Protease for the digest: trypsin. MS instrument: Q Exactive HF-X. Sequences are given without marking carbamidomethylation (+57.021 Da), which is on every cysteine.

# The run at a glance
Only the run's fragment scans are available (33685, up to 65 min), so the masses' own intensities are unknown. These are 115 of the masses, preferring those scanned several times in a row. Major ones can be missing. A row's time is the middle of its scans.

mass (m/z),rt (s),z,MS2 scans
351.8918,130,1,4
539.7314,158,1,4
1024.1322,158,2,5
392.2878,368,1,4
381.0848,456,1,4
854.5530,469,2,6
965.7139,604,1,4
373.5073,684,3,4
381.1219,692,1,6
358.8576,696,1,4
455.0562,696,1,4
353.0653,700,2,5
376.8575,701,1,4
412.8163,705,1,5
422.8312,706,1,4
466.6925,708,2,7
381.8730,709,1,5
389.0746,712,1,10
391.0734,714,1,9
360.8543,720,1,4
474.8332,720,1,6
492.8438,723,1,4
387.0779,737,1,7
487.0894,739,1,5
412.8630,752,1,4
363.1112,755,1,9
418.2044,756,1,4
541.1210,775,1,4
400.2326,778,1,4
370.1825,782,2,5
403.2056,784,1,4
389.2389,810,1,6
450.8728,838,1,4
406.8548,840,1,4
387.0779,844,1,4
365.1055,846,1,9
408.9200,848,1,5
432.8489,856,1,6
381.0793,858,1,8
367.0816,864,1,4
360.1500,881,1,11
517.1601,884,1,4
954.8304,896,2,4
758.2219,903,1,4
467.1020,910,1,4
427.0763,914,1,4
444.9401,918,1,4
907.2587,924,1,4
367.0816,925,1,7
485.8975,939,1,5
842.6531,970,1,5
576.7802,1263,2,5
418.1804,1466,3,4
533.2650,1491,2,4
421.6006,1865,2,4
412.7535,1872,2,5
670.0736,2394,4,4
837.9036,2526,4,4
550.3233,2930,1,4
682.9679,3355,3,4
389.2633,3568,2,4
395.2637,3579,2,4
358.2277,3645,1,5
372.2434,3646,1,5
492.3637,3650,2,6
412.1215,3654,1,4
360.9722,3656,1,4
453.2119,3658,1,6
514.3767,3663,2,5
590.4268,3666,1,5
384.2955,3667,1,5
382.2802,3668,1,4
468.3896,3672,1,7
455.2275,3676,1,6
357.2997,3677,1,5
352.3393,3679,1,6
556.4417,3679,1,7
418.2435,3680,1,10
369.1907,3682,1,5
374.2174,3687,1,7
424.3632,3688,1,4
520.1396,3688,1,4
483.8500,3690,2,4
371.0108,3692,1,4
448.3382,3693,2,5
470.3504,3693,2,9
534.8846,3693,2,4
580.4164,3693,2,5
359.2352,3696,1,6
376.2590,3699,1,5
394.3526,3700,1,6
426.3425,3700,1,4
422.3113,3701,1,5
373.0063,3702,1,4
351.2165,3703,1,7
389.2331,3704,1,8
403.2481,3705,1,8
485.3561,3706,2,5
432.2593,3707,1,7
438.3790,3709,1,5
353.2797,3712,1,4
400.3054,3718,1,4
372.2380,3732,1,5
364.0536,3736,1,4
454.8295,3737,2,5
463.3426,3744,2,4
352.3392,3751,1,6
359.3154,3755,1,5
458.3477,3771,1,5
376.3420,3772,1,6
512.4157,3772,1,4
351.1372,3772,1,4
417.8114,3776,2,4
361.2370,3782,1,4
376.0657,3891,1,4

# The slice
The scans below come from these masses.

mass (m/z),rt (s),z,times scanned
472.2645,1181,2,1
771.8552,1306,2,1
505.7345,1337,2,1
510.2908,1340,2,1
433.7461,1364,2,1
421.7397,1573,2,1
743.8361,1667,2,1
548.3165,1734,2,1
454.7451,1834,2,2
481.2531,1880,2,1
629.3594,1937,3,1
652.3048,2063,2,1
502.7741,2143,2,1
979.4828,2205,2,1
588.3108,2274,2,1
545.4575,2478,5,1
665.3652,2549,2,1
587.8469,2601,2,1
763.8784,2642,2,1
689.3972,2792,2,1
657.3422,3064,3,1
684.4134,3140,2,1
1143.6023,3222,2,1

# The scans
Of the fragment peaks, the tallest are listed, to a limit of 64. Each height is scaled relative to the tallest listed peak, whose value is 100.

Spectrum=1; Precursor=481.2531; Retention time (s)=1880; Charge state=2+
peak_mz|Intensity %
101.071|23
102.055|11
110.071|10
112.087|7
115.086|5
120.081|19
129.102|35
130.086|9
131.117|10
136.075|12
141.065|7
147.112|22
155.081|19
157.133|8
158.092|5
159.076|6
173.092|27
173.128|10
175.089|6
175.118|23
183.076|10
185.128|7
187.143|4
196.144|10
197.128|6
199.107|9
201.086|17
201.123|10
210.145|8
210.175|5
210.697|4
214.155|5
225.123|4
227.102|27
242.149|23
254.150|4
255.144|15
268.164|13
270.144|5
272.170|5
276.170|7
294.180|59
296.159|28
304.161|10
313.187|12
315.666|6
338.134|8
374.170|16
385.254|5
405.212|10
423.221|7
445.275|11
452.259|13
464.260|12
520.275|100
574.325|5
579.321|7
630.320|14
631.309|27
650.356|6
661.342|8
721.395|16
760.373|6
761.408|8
Peaks accounted for: [(101.071, "immonium Q"), (102.055, "a1"), (120.081, "immonium F"), (129.102, "y1-18"), (130.086, "y1-17"), (147.112, "y1"), (157.133, "int(AL-28)"), (173.092, "a2"), (183.076, "b2-18"), (185.128, "int(AL)"), (199.107, "int(PE-28)"), (201.086, "b2"), (214.155, "int(LQ-28)"), (227.102, "int(PE)"), (242.149, "int(LQ)"), (276.170, "y2-18"), (294.180, "y2"), (296.159, "b3-18"), (313.187, "int(ALQ)"), (315.666, "y5-18(2+)"), (374.170, "int(PEF)"), (405.212, "y3-18"), (423.221, "y3"), (520.275, "y4"), (630.320, "y5-18"), (631.309, "y5-17"), (761.408, "y6")]
First choice: EALQPEFK
Posterior probability: 99%

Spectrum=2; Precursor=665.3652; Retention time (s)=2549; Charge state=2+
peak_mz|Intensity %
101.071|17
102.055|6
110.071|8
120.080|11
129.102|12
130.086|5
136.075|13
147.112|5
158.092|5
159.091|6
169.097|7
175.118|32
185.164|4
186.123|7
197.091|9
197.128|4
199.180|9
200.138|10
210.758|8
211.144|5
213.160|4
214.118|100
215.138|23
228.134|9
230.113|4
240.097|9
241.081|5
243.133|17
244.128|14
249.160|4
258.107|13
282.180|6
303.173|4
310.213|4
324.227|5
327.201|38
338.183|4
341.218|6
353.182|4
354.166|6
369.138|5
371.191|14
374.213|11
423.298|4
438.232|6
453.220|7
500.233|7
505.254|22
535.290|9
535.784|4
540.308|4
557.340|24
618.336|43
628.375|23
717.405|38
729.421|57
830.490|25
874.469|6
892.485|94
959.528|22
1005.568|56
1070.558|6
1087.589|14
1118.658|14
Peaks accounted for: [(101.071, "immonium Q"), (102.055, "immonium E"), (158.092, "y1-17"), (175.118, "y1"), (215.138, "a2"), (243.133, "b2"), (303.173, "y2"), (353.182, "b3-18"), (354.166, "b3-17"), (371.191, "b3"), (374.213, "y3"), (500.233, "b4"), (505.254, "y4"), (535.290, "y9-18(2+)"), (535.784, "y9-17(2+)"), (618.336, "y5"), (717.405, "y6"), (830.490, "y7"), (959.528, "y8"), (1070.558, "y9-17"), (1087.589, "y9")]
First choice: LEQELVLMAQR
Posterior probability: 99%

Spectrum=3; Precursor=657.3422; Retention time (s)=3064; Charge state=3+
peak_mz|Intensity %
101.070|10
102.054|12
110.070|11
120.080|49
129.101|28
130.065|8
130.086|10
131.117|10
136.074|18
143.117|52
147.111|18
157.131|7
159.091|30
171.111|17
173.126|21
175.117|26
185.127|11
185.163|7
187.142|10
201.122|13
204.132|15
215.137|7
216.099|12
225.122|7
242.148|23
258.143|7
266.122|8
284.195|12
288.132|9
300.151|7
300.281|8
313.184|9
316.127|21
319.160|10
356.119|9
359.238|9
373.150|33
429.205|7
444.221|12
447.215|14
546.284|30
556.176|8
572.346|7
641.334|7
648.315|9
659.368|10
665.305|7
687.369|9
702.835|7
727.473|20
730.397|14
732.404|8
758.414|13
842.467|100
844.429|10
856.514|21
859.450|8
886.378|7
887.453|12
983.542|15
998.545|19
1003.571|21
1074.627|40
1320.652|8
Peaks accounted for: [(101.070, "immonium Q"), (102.054, "immonium E"), (110.070, "immonium H"), (120.080, "immonium F"), (129.101, "y1-18"), (130.086, "y1-17"), (143.117, "a2"), (147.111, "y1"), (159.091, "immonium W"), (171.111, "b2"), (204.132, "y2"), (266.122, "int(GAH)"), (284.195, "b3"), (319.160, "y3"), (429.205, "y4-18"), (447.215, "y4"), (546.284, "y5"), (659.368, "y6"), (730.397, "y7"), (859.450, "y8"), (1320.652, "y12")]
First choice: GILTGAHWGAFEAIVQDGK
Posterior probability: 99%

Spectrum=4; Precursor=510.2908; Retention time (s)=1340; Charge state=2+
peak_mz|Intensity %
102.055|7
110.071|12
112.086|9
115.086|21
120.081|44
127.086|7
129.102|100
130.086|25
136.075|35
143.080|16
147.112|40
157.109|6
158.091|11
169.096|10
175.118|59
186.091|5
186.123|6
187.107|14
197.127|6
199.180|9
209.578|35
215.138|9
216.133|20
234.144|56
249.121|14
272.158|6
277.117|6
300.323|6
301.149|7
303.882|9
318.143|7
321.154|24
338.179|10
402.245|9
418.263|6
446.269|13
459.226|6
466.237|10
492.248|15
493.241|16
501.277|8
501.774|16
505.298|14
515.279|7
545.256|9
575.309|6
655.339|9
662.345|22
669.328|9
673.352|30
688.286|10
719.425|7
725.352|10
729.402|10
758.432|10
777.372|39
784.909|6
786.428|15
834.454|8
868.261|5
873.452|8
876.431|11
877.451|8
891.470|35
Peaks accounted for: [(129.102, "y1-18"), (130.086, "y1-17"), (147.112, "y1"), (169.096, "b2-17"), (186.123, "b2"), (216.133, "y2-18"), (234.144, "y2"), (272.158, "int(LSA)"), (301.149, "b3"), (418.263, "y4"), (501.277, "prec-18(2+)"), (501.774, "prec-17(2+)"), (505.298, "y5"), (515.279, "b5"), (655.339, "b7-18"), (673.352, "b7"), (719.425, "y7"), (758.432, "a8"), (786.428, "b8"), (834.454, "y8"), (891.470, "y9")]
First choice: KGDTLSAISK
Posterior probability: 99%

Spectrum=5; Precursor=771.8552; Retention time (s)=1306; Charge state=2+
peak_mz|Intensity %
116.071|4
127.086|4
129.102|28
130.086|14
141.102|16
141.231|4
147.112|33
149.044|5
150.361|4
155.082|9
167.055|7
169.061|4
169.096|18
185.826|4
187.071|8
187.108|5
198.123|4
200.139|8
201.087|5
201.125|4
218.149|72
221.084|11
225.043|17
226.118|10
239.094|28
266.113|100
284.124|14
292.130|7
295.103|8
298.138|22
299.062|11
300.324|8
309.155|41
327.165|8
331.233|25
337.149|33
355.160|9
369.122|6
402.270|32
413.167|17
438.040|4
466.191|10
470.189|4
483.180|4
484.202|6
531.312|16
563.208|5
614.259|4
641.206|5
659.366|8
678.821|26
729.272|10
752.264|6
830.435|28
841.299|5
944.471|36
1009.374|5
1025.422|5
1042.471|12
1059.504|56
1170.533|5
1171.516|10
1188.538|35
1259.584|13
Peaks accounted for: [(127.086, "int(GP-28)"), (129.102, "y1-18"), (130.086, "y1-17"), (141.102, "int(PA-28)"), (147.112, "y1"), (155.082, "int(GP)"), (169.061, "b2-18"), (169.096, "int(PA)"), (187.071, "b2"), (200.139, "y2-18"), (201.087, "int(AE)"), (201.125, "y2-17"), (218.149, "y2"), (226.118, "int(GPA)"), (266.113, "b3-18"), (284.124, "b3"), (298.138, "int(PAE)"), (327.165, "a4"), (331.233, "y3"), (337.149, "b4-18"), (355.160, "b4"), (402.270, "y4"), (413.167, "int(PAED)"), (466.191, "b5-18"), (484.202, "b5"), (531.312, "y5"), (659.366, "y6"), (678.821, "y13(2+)"), (830.435, "y8"), (944.471, "y9"), (1042.471, "y10-17"), (1059.504, "y10"), (1170.533, "y11-18"), (1171.516, "y11-17"), (1188.538, "y11"), (1259.584, "y12")]
First choice: EGPAEDNGNQEAIAK
Posterior probability: 99%

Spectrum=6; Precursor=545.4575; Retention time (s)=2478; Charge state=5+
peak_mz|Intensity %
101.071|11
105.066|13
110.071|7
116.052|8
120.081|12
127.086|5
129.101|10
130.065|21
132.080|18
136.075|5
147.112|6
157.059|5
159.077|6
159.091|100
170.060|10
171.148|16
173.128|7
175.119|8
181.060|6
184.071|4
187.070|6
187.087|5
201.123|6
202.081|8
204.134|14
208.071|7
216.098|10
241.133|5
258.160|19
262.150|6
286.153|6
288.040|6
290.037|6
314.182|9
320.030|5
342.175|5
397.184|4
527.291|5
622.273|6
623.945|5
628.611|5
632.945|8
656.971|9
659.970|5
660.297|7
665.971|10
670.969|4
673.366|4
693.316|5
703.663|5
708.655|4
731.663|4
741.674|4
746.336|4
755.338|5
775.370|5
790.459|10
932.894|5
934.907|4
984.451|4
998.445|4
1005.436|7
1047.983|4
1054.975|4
Peaks accounted for: nothing assigned
First choice: unidentified

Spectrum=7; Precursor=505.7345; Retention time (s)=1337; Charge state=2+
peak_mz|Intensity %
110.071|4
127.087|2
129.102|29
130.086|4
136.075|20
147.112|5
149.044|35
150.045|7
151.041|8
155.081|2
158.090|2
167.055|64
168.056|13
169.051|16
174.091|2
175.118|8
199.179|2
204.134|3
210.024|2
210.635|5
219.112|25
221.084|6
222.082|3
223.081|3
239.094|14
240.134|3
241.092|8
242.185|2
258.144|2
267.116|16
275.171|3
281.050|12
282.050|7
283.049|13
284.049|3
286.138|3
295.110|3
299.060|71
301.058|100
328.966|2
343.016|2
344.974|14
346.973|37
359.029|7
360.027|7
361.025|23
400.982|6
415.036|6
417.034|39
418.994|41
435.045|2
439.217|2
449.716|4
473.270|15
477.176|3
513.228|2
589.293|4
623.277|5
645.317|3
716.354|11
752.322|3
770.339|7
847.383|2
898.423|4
Peaks accounted for: [(129.102, "y1-18"), (130.086, "y1-17"), (136.075, "immonium Y"), (147.112, "y1"), (204.134, "y2"), (258.144, "y3-17"), (267.116, "a2"), (275.171, "y3"), (286.138, "y6-17(2+)"), (295.110, "b2"), (473.270, "y5"), (645.317, "y7"), (716.354, "y8")]
First choice: YMAGDPTAGK
Posterior probability: 90%

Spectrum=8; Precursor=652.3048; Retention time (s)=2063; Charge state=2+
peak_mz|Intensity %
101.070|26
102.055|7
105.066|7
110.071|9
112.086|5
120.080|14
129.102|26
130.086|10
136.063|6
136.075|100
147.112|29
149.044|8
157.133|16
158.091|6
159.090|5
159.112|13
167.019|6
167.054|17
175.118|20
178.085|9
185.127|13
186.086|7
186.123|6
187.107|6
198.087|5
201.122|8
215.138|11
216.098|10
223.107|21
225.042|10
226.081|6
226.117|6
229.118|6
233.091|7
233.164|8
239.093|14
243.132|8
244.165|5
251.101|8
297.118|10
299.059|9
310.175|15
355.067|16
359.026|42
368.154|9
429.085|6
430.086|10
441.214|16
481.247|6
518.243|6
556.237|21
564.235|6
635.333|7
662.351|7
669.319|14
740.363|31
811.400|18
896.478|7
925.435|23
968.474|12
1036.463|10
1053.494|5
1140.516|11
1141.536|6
Peaks accounted for: [(101.070, "immonium Q"), (129.102, "y1-18"), (130.086, "y1-17"), (136.075, "immonium Y"), (147.112, "y1"), (157.133, "int(AL-28)"), (158.091, "int(NA-28)"), (185.127, "int(AL)"), (186.086, "int(NA)"), (198.087, "int(SQ-18)"), (201.122, "int(LD-28)"), (216.098, "int(SQ)"), (223.107, "a2"), (229.118, "int(LD)"), (233.091, "b2-18"), (251.101, "b2"), (310.175, "y2"), (441.214, "y3"), (518.243, "y9-18(2+)"), (556.237, "y4"), (564.235, "b5"), (669.319, "y5"), (740.363, "y6"), (811.400, "y7"), (925.435, "y8"), (1036.463, "y9-17"), (1053.494, "y9"), (1140.516, "y10")]
First choice: YSQNAALDMYK
Posterior probability: 99%

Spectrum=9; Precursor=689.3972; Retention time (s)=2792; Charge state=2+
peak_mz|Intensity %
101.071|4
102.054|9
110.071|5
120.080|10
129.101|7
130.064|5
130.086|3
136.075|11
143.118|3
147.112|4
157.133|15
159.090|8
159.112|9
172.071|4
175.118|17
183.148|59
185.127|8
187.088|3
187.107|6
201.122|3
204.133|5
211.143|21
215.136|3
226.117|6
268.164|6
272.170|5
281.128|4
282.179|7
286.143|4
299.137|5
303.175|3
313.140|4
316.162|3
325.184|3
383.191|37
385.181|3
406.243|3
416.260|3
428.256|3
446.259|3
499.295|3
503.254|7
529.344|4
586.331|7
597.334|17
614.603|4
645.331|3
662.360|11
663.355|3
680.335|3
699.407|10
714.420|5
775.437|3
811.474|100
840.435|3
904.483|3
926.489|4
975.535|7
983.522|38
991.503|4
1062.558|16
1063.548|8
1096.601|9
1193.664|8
Peaks accounted for: [(101.071, "immonium Q"), (157.133, "a2"), (175.118, "y1"), (185.127, "b2"), (268.164, "int(PIG)"), (282.179, "b3"), (303.175, "y2"), (383.191, "int(PIGD)"), (406.243, "y7(2+)"), (416.260, "y3"), (529.344, "y4"), (597.334, "y11(2+)"), (714.420, "y6"), (811.474, "y7"), (983.522, "y9"), (1096.601, "y10"), (1193.664, "y11")]
First choice: ALPIGDPGQLLQR
Posterior probability: 99%

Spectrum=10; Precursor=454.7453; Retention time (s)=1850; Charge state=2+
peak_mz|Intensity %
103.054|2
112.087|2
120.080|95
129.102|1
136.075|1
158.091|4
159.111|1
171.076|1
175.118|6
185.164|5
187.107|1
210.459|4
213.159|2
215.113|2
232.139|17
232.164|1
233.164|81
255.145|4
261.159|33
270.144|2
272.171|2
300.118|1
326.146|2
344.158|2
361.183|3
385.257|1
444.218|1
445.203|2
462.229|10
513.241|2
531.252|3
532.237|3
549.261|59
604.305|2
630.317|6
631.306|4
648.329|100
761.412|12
Peaks accounted for: [(112.087, "immonium R-17"), (120.080, "immonium F"), (158.091, "y1-17"), (159.111, "int(VS-28)"), (175.118, "y1"), (185.164, "int(LV-28)"), (187.107, "int(VS)"), (213.159, "int(LV)"), (215.113, "y2-17"), (232.139, "y2"), (233.164, "a2"), (261.159, "b2"), (344.158, "y3-17"), (361.183, "y3"), (444.218, "y4-18"), (445.203, "y4-17"), (462.229, "y4"), (531.252, "y5-18"), (532.237, "y5-17"), (549.261, "y5"), (630.317, "y6-18"), (631.306, "y6-17"), (648.329, "y6"), (761.412, "y7")]
First choice: FLVSTEGR
Posterior probability: 99%

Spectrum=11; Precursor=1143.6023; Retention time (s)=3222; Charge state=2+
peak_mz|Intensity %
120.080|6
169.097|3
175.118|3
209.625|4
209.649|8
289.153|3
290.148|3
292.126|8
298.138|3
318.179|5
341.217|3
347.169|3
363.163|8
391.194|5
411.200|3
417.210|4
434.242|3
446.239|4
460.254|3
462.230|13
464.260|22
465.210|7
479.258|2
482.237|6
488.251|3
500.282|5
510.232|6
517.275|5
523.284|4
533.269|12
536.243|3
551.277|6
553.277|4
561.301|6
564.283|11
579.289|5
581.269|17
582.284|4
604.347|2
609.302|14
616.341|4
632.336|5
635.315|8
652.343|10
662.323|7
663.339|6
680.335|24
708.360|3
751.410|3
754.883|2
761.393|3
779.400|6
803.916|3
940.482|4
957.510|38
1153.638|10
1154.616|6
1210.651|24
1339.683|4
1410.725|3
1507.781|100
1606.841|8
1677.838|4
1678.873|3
Peaks accounted for: [(120.080, "immonium F"), (169.097, "int(PA)"), (175.118, "y1"), (290.148, "int(AFA)"), (292.126, "int(AGY)"), (298.138, "int(PAE)"), (318.179, "b3"), (347.169, "int(AFAG)"), (363.163, "int(AGYA)"), (391.194, "int(GYAV)"), (446.239, "b5"), (464.260, "y4"), (551.277, "int(PAEGPV)"), (579.289, "y5"), (609.302, "b6"), (652.343, "a7"), (662.323, "b7-18"), (680.335, "b7"), (751.410, "a8"), (761.393, "b8-18"), (779.400, "b8"), (803.916, "y16(2+)"), (940.482, "y9-17"), (957.510, "y9"), (1153.638, "y11"), (1210.651, "y12"), (1339.683, "y13"), (1410.725, "y14"), (1507.781, "y15"), (1606.841, "y16")]
First choice: VAFAGYAVPAEGPVPPAIDFAAR
Posterior probability: 99%

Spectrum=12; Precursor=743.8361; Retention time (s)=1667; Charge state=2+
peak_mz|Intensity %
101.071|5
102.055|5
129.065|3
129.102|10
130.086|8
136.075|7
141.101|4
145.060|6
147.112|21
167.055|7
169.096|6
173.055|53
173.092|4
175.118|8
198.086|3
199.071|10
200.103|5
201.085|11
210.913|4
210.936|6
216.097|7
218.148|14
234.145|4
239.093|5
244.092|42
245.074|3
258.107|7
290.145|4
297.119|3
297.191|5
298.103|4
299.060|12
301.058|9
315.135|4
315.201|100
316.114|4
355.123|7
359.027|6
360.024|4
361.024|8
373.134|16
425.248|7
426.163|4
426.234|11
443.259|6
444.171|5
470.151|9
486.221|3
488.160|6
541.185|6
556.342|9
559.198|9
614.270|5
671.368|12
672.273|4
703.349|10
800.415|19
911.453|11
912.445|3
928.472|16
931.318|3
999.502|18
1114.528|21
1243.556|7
Peaks accounted for: [(101.071, "immonium Q"), (102.055, "immonium E"), (129.065, "int(GA)"), (129.102, "y1-18"), (130.086, "y1-17"), (141.101, "int(PA-28)"), (145.060, "a2"), (147.112, "y1"), (169.096, "int(PA)"), (173.055, "b2"), (173.092, "int(AE-28)"), (200.103, "int(AQ)"), (201.085, "int(AE)"), (216.097, "a3"), (218.148, "y2"), (244.092, "b3"), (245.074, "int(ED)"), (258.107, "int(QE)"), (297.191, "y3-18"), (298.103, "int(AED-18)"), (315.201, "y3"), (316.114, "int(AED)"), (355.123, "b4-18"), (373.134, "b4"), (425.248, "y4-18"), (426.234, "y4-17"), (443.259, "y4"), (444.171, "int(EDAQ)"), (470.151, "b5-18"), (486.221, "int(QEDL)"), (488.160, "b5"), (541.185, "b6-18"), (556.342, "y5"), (559.198, "b6"), (671.368, "y6"), (800.415, "y7"), (928.472, "y8"), (931.318, "b9"), (999.502, "y9"), (1114.528, "y10")]
First choice: DGAEDAQEDLQPAK
Posterior probability: 99%

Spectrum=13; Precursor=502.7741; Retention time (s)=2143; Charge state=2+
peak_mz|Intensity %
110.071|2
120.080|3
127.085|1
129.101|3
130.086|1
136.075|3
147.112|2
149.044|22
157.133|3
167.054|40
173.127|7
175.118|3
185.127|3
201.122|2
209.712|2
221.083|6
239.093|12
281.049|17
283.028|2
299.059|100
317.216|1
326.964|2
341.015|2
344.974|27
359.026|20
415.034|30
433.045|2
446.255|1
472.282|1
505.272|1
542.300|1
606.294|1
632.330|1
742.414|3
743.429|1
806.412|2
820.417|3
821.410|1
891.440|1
Peaks accounted for: [(129.101, "y1-18"), (130.086, "y1-17"), (147.112, "y1"), (157.133, "a2"), (185.127, "b2"), (317.216, "y3"), (446.255, "y4"), (632.330, "y5"), (820.417, "y7"), (891.440, "y8")]
First choice: LASTWEGIK
Posterior probability: 90%

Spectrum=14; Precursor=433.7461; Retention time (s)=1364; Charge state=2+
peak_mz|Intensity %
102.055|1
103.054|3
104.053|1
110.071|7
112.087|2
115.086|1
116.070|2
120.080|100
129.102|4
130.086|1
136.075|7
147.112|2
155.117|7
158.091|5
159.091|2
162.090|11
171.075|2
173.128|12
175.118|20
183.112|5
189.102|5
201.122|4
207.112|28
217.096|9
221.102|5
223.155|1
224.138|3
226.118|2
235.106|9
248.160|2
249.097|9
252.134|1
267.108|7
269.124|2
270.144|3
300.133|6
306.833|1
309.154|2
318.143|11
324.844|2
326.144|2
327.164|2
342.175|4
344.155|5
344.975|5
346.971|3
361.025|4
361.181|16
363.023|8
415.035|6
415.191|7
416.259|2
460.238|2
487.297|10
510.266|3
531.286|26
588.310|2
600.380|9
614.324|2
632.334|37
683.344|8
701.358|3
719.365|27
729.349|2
Peaks accounted for: [(102.055, "a1"), (110.071, "immonium H"), (112.087, "immonium R-17"), (158.091, "y1-17"), (175.118, "y1"), (226.118, "b4(2+)"), (249.097, "b2-18"), (267.108, "b2"), (416.259, "y4"), (487.297, "y5"), (600.380, "y6")]
First choice: EHIAALGR
Posterior probability: 55%
Alternatives: anything else (prob. 45%)

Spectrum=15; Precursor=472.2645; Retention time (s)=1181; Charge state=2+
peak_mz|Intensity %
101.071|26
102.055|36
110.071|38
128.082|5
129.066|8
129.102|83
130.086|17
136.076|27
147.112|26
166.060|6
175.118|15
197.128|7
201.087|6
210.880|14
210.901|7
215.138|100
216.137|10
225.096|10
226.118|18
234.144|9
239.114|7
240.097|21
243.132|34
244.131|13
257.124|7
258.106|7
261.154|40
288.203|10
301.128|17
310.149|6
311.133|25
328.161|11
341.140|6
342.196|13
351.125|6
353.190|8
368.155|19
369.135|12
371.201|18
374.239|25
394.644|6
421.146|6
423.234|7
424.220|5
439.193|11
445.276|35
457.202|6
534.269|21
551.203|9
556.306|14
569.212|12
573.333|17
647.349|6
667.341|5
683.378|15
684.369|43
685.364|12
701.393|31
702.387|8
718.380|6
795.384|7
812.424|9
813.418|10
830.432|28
Peaks accounted for: [(101.071, "immonium Q"), (102.055, "immonium E"), (129.102, "y1-18"), (130.086, "y1-17"), (147.112, "y1"), (215.138, "a2"), (240.097, "int(EQ-18)"), (243.132, "b2"), (244.131, "y2-17"), (257.124, "int(QQ)"), (258.106, "int(EQ)"), (261.154, "y2"), (328.161, "int(QQA)"), (374.239, "y3"), (445.276, "y4"), (457.202, "int(EQQA)"), (556.306, "y5-17"), (573.333, "y5"), (683.378, "b6"), (684.369, "y6-17"), (701.393, "y6"), (812.424, "y7-18"), (813.418, "y7-17"), (830.432, "y7")]
First choice: LEQQALNK
Posterior probability: 99%

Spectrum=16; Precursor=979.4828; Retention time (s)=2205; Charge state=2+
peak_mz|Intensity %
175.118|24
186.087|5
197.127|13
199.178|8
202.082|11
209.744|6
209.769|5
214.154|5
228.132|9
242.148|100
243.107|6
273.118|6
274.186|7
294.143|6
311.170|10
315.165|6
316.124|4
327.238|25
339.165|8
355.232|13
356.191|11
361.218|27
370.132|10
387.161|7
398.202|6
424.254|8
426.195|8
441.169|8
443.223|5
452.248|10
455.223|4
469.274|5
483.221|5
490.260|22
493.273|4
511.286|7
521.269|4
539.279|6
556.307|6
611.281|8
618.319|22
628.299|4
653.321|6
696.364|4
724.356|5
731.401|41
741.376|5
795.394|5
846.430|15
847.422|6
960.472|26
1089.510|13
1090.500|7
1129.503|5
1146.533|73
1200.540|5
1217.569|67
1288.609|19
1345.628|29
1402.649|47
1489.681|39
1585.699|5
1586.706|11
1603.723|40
Peaks accounted for: [(175.118, "y1"), (186.087, "int(GGA)"), (202.082, "int(NS)"), (214.154, "a3"), (228.132, "int(IN)"), (242.148, "b3"), (273.118, "int(SGGA)"), (274.186, "y2"), (315.165, "int(INS)"), (316.124, "int(NSGG)"), (327.238, "a4"), (355.232, "b4"), (361.218, "y3"), (452.248, "b5-17"), (469.274, "b5"), (490.260, "y4"), (539.279, "b6-17"), (556.307, "b6"), (618.319, "y5"), (653.321, "b8-17"), (724.356, "b9-17"), (731.401, "y6"), (795.394, "b10-17"), (846.430, "y7"), (960.472, "y8"), (1089.510, "y9"), (1129.503, "y10-17"), (1146.533, "y10"), (1200.540, "y11-17"), (1217.569, "y11"), (1288.609, "y12"), (1345.628, "y13"), (1402.649, "y14"), (1489.681, "y15"), (1585.699, "y16-18"), (1586.706, "y16-17"), (1603.723, "y16")]
First choice: AGLINSGGAAGENDLQESVR
Posterior probability: 99%

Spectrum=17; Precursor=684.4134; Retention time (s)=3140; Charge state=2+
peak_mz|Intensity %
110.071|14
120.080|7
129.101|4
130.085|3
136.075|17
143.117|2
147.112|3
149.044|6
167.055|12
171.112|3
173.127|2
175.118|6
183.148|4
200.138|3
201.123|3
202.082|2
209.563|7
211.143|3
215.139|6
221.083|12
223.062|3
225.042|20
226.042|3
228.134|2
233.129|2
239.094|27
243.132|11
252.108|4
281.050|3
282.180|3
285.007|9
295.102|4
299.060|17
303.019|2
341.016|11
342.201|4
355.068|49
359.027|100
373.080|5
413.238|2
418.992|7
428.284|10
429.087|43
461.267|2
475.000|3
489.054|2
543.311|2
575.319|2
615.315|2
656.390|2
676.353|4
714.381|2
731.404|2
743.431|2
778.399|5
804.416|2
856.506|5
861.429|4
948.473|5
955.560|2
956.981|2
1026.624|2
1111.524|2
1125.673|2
Peaks accounted for: [(129.101, "y1-18"), (130.085, "y1-17"), (147.112, "y1"), (215.139, "a2"), (243.132, "b2"), (342.201, "b3"), (413.238, "b4"), (428.284, "y4"), (543.311, "y5"), (656.390, "y6"), (856.506, "y8"), (955.560, "y9"), (1026.624, "y10"), (1125.673, "y11")]
First choice: IEVAVSLLDPALK
Posterior probability: 90%
Likely also present: VGISFNLPLYSGGATNSQVK [z=3] - y4 461.267, b7 731.404, y8 804.416, y10 948.473, y11 1111.524

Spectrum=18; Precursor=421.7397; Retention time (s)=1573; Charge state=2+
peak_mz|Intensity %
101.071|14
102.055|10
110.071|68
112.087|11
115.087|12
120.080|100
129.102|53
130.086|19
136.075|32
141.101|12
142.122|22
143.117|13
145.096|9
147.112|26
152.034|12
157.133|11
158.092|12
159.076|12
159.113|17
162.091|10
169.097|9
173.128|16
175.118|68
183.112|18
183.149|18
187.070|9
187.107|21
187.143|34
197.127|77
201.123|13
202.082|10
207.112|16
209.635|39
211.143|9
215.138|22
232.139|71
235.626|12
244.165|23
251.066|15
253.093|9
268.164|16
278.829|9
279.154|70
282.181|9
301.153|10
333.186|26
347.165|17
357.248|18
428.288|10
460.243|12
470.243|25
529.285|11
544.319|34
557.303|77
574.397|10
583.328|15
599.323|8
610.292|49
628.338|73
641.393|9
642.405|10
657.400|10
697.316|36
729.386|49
Peaks accounted for: [(112.087, "immonium R-17"), (158.092, "y1-17"), (175.118, "y1"), (187.143, "a2"), (197.127, "b2-18"), (215.138, "b2"), (232.139, "y2"), (268.164, "b3-18"), (279.154, "y5(2+)"), (282.181, "int(API)"), (347.165, "y3"), (557.303, "y5"), (628.338, "y6"), (729.386, "y7")]
First choice: ITAPIDGR
Posterior probability: 99%

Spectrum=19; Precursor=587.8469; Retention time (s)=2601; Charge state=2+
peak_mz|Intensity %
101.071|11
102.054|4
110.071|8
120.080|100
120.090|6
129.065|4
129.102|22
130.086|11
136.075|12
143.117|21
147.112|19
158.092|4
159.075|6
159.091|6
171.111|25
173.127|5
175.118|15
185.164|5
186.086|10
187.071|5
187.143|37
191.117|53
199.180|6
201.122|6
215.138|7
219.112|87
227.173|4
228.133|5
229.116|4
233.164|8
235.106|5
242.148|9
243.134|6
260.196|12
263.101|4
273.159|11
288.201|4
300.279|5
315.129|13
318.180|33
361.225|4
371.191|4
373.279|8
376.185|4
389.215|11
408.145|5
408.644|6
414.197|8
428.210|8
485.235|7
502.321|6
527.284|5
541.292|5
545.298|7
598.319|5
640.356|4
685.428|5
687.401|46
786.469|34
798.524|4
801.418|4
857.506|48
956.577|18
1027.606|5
Peaks accounted for: [(101.071, "immonium Q"), (102.054, "immonium E"), (120.080, "immonium F"), (129.102, "y1-18"), (130.086, "y1-17"), (143.117, "int(AV-28)"), (147.112, "y1"), (158.092, "int(GQ-28)"), (171.111, "int(AV)"), (186.086, "int(GQ)"), (191.117, "a2"), (199.180, "int(IL-28)"), (215.138, "int(EI-28)"), (219.112, "b2"), (227.173, "int(IL)"), (228.133, "int(AVG)"), (242.148, "int(AVA)"), (243.134, "int(EI)"), (260.196, "y2"), (315.129, "int(GQE)"), (318.180, "b3"), (371.191, "int(QEI)"), (373.279, "y3"), (389.215, "b4"), (414.197, "int(VGQE)"), (428.210, "int(GQEI)"), (502.321, "y4"), (687.401, "y6"), (786.469, "y7"), (857.506, "y8"), (956.577, "y9"), (1027.606, "y10")]
First choice: FAVAVGQEILK
Posterior probability: 99%

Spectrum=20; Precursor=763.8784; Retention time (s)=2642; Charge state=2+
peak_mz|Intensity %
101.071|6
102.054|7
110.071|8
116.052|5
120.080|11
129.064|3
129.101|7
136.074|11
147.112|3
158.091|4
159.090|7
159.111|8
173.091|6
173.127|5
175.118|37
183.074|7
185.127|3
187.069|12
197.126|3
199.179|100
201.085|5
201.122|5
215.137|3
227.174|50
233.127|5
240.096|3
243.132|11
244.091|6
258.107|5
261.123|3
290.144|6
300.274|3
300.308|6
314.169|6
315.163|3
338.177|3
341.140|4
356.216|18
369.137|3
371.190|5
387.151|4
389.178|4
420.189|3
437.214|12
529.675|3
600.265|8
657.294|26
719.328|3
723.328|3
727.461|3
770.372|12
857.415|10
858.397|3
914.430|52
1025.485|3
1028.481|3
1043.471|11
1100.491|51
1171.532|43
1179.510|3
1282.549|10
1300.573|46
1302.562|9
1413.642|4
Peaks accounted for: [(101.071, "int(AG-28)"), (102.054, "immonium E"), (120.080, "immonium F"), (129.064, "int(AG)"), (136.074, "immonium Y"), (158.091, "y1-17"), (173.091, "int(EA-28)"), (173.127, "int(SL-28)"), (175.118, "y1"), (183.074, "int(EA-18)"), (187.069, "int(GE)"), (199.179, "a2"), (201.085, "int(EA)"), (201.122, "int(SL)"), (215.137, "int(IE-28)"), (227.174, "b2"), (240.096, "int(EAG-18)"), (243.132, "int(IE)"), (244.091, "int(GEG)"), (258.107, "int(EAG)"), (290.144, "y2"), (314.169, "int(IEA)"), (315.163, "int(GSLG)"), (356.216, "b3"), (371.190, "int(IEAG)"), (387.151, "int(EAGE)"), (420.189, "y3-17"), (437.214, "y3"), (657.294, "y5"), (770.372, "y6"), (857.415, "y7"), (914.430, "y8"), (1043.471, "y9"), (1100.491, "y10"), (1171.532, "y11"), (1282.549, "y12-18"), (1300.573, "y12"), (1413.642, "y13")]
First choice: LIEAGEGSLGYFDR
Posterior probability: 99%

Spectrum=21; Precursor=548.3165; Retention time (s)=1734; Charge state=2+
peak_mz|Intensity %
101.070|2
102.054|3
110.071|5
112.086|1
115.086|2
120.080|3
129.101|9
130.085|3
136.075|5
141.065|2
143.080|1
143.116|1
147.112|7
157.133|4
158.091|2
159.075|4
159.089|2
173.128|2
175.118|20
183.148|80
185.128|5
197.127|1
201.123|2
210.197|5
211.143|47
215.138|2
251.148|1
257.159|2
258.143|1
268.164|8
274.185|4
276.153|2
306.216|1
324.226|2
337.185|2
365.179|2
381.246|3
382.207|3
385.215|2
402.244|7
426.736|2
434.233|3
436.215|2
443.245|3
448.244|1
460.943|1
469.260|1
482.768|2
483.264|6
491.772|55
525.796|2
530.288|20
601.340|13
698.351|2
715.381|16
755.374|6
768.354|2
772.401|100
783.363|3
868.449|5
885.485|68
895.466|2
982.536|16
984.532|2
Peaks accounted for: [(101.070, "immonium Q"), (112.086, "immonium R-17"), (158.091, "y1-17"), (175.118, "y1"), (183.148, "a2"), (211.143, "b2"), (257.159, "y2-17"), (268.164, "int(PLG)"), (274.185, "y2"), (306.216, "b3-18"), (324.226, "b3"), (381.246, "b4"), (382.207, "int(PLGN)"), (385.215, "y3-17"), (402.244, "y3"), (443.245, "y8(2+)"), (491.772, "y9(2+)"), (601.340, "y5"), (698.351, "y6-17"), (715.381, "y6"), (755.374, "y7-17"), (772.401, "y7"), (885.485, "y8"), (982.536, "y9")]
First choice: LPLGNAQQVR
Posterior probability: 99%

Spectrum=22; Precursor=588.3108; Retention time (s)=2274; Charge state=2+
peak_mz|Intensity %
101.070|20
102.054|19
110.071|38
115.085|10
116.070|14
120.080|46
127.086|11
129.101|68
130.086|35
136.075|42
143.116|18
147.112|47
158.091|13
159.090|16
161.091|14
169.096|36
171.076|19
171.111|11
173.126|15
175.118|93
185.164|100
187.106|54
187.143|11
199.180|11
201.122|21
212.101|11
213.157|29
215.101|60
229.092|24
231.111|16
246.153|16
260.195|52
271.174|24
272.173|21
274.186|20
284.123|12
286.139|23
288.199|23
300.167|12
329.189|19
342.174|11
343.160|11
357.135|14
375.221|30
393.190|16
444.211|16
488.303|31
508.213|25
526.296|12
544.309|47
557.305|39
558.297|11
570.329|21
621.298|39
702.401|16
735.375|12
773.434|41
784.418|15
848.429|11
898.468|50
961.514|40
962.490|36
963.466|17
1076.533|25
Peaks accounted for: [(129.101, "y1-18"), (130.086, "y1-17"), (147.112, "y1"), (187.106, "a2"), (215.101, "b2"), (260.195, "y2"), (284.123, "b3-18"), (286.139, "int(ADV)"), (375.221, "y3"), (488.303, "y4"), (702.401, "y6"), (773.434, "y7"), (961.514, "y9"), (1076.533, "y10")]
First choice: VDSTADVIDLK
Posterior probability: 99%

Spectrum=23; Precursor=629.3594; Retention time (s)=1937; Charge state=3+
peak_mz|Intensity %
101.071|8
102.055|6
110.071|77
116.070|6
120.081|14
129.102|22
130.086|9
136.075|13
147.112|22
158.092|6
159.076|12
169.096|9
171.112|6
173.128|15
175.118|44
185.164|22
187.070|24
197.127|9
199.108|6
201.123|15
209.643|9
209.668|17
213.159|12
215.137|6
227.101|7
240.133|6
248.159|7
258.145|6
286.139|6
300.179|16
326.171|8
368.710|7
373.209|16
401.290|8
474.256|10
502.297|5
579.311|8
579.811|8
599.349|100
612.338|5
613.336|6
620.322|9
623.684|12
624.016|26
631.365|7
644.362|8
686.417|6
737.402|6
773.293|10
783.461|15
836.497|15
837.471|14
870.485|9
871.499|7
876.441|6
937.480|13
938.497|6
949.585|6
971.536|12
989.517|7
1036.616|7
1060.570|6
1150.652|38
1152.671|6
Peaks accounted for: [(101.071, "immonium Q"), (102.055, "immonium E"), (110.071, "immonium H"), (158.092, "y1-17"), (173.128, "int(IS-28)"), (175.118, "y1"), (185.164, "a2"), (199.108, "int(PE-28)"), (201.123, "int(IS)"), (213.159, "b2"), (227.101, "int(PE)"), (300.179, "y5(2+)"), (326.171, "int(PEV)"), (368.710, "y6(2+)"), (502.297, "y4"), (599.349, "y5"), (623.684, "prec-17(3+)"), (644.362, "b11(2+)"), (836.497, "b7"), (937.480, "y8"), (949.585, "b8"), (1036.616, "b9"), (1150.652, "b10")]
First choice: LVLRPQEISNHPEVVR
Posterior probability: 99%

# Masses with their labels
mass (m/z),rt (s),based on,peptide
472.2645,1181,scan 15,LEQQALNK
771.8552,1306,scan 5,EGPAEDNGNQEAIAK
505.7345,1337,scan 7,YMAGDPTAGK
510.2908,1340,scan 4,KGDTLSAISK
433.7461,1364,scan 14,EHIAALGR (uncertain)
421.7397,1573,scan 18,ITAPIDGR
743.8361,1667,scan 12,DGAEDAQEDLQPAK
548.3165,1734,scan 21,LPLGNAQQVR
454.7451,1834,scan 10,FLVSTEGR
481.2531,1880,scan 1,EALQPEFK
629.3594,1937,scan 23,LVLRPQEISNHPEVVR
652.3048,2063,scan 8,YSQNAALDMYK
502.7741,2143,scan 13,LASTWEGIK
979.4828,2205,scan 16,AGLINSGGAAGENDLQESVR
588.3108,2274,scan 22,VDSTADVIDLK
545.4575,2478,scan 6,not assigned
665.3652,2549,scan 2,LEQELVLMAQR
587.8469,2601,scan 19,FAVAVGQEILK
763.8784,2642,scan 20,LIEAGEGSLGYFDR
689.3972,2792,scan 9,ALPIGDPGQLLQR
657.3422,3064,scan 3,GILTGAHWGAFEAIVQDGK
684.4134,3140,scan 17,IEVAVSLLDPALK
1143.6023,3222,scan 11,VAFAGYAVPAEGPVPPAIDFAAR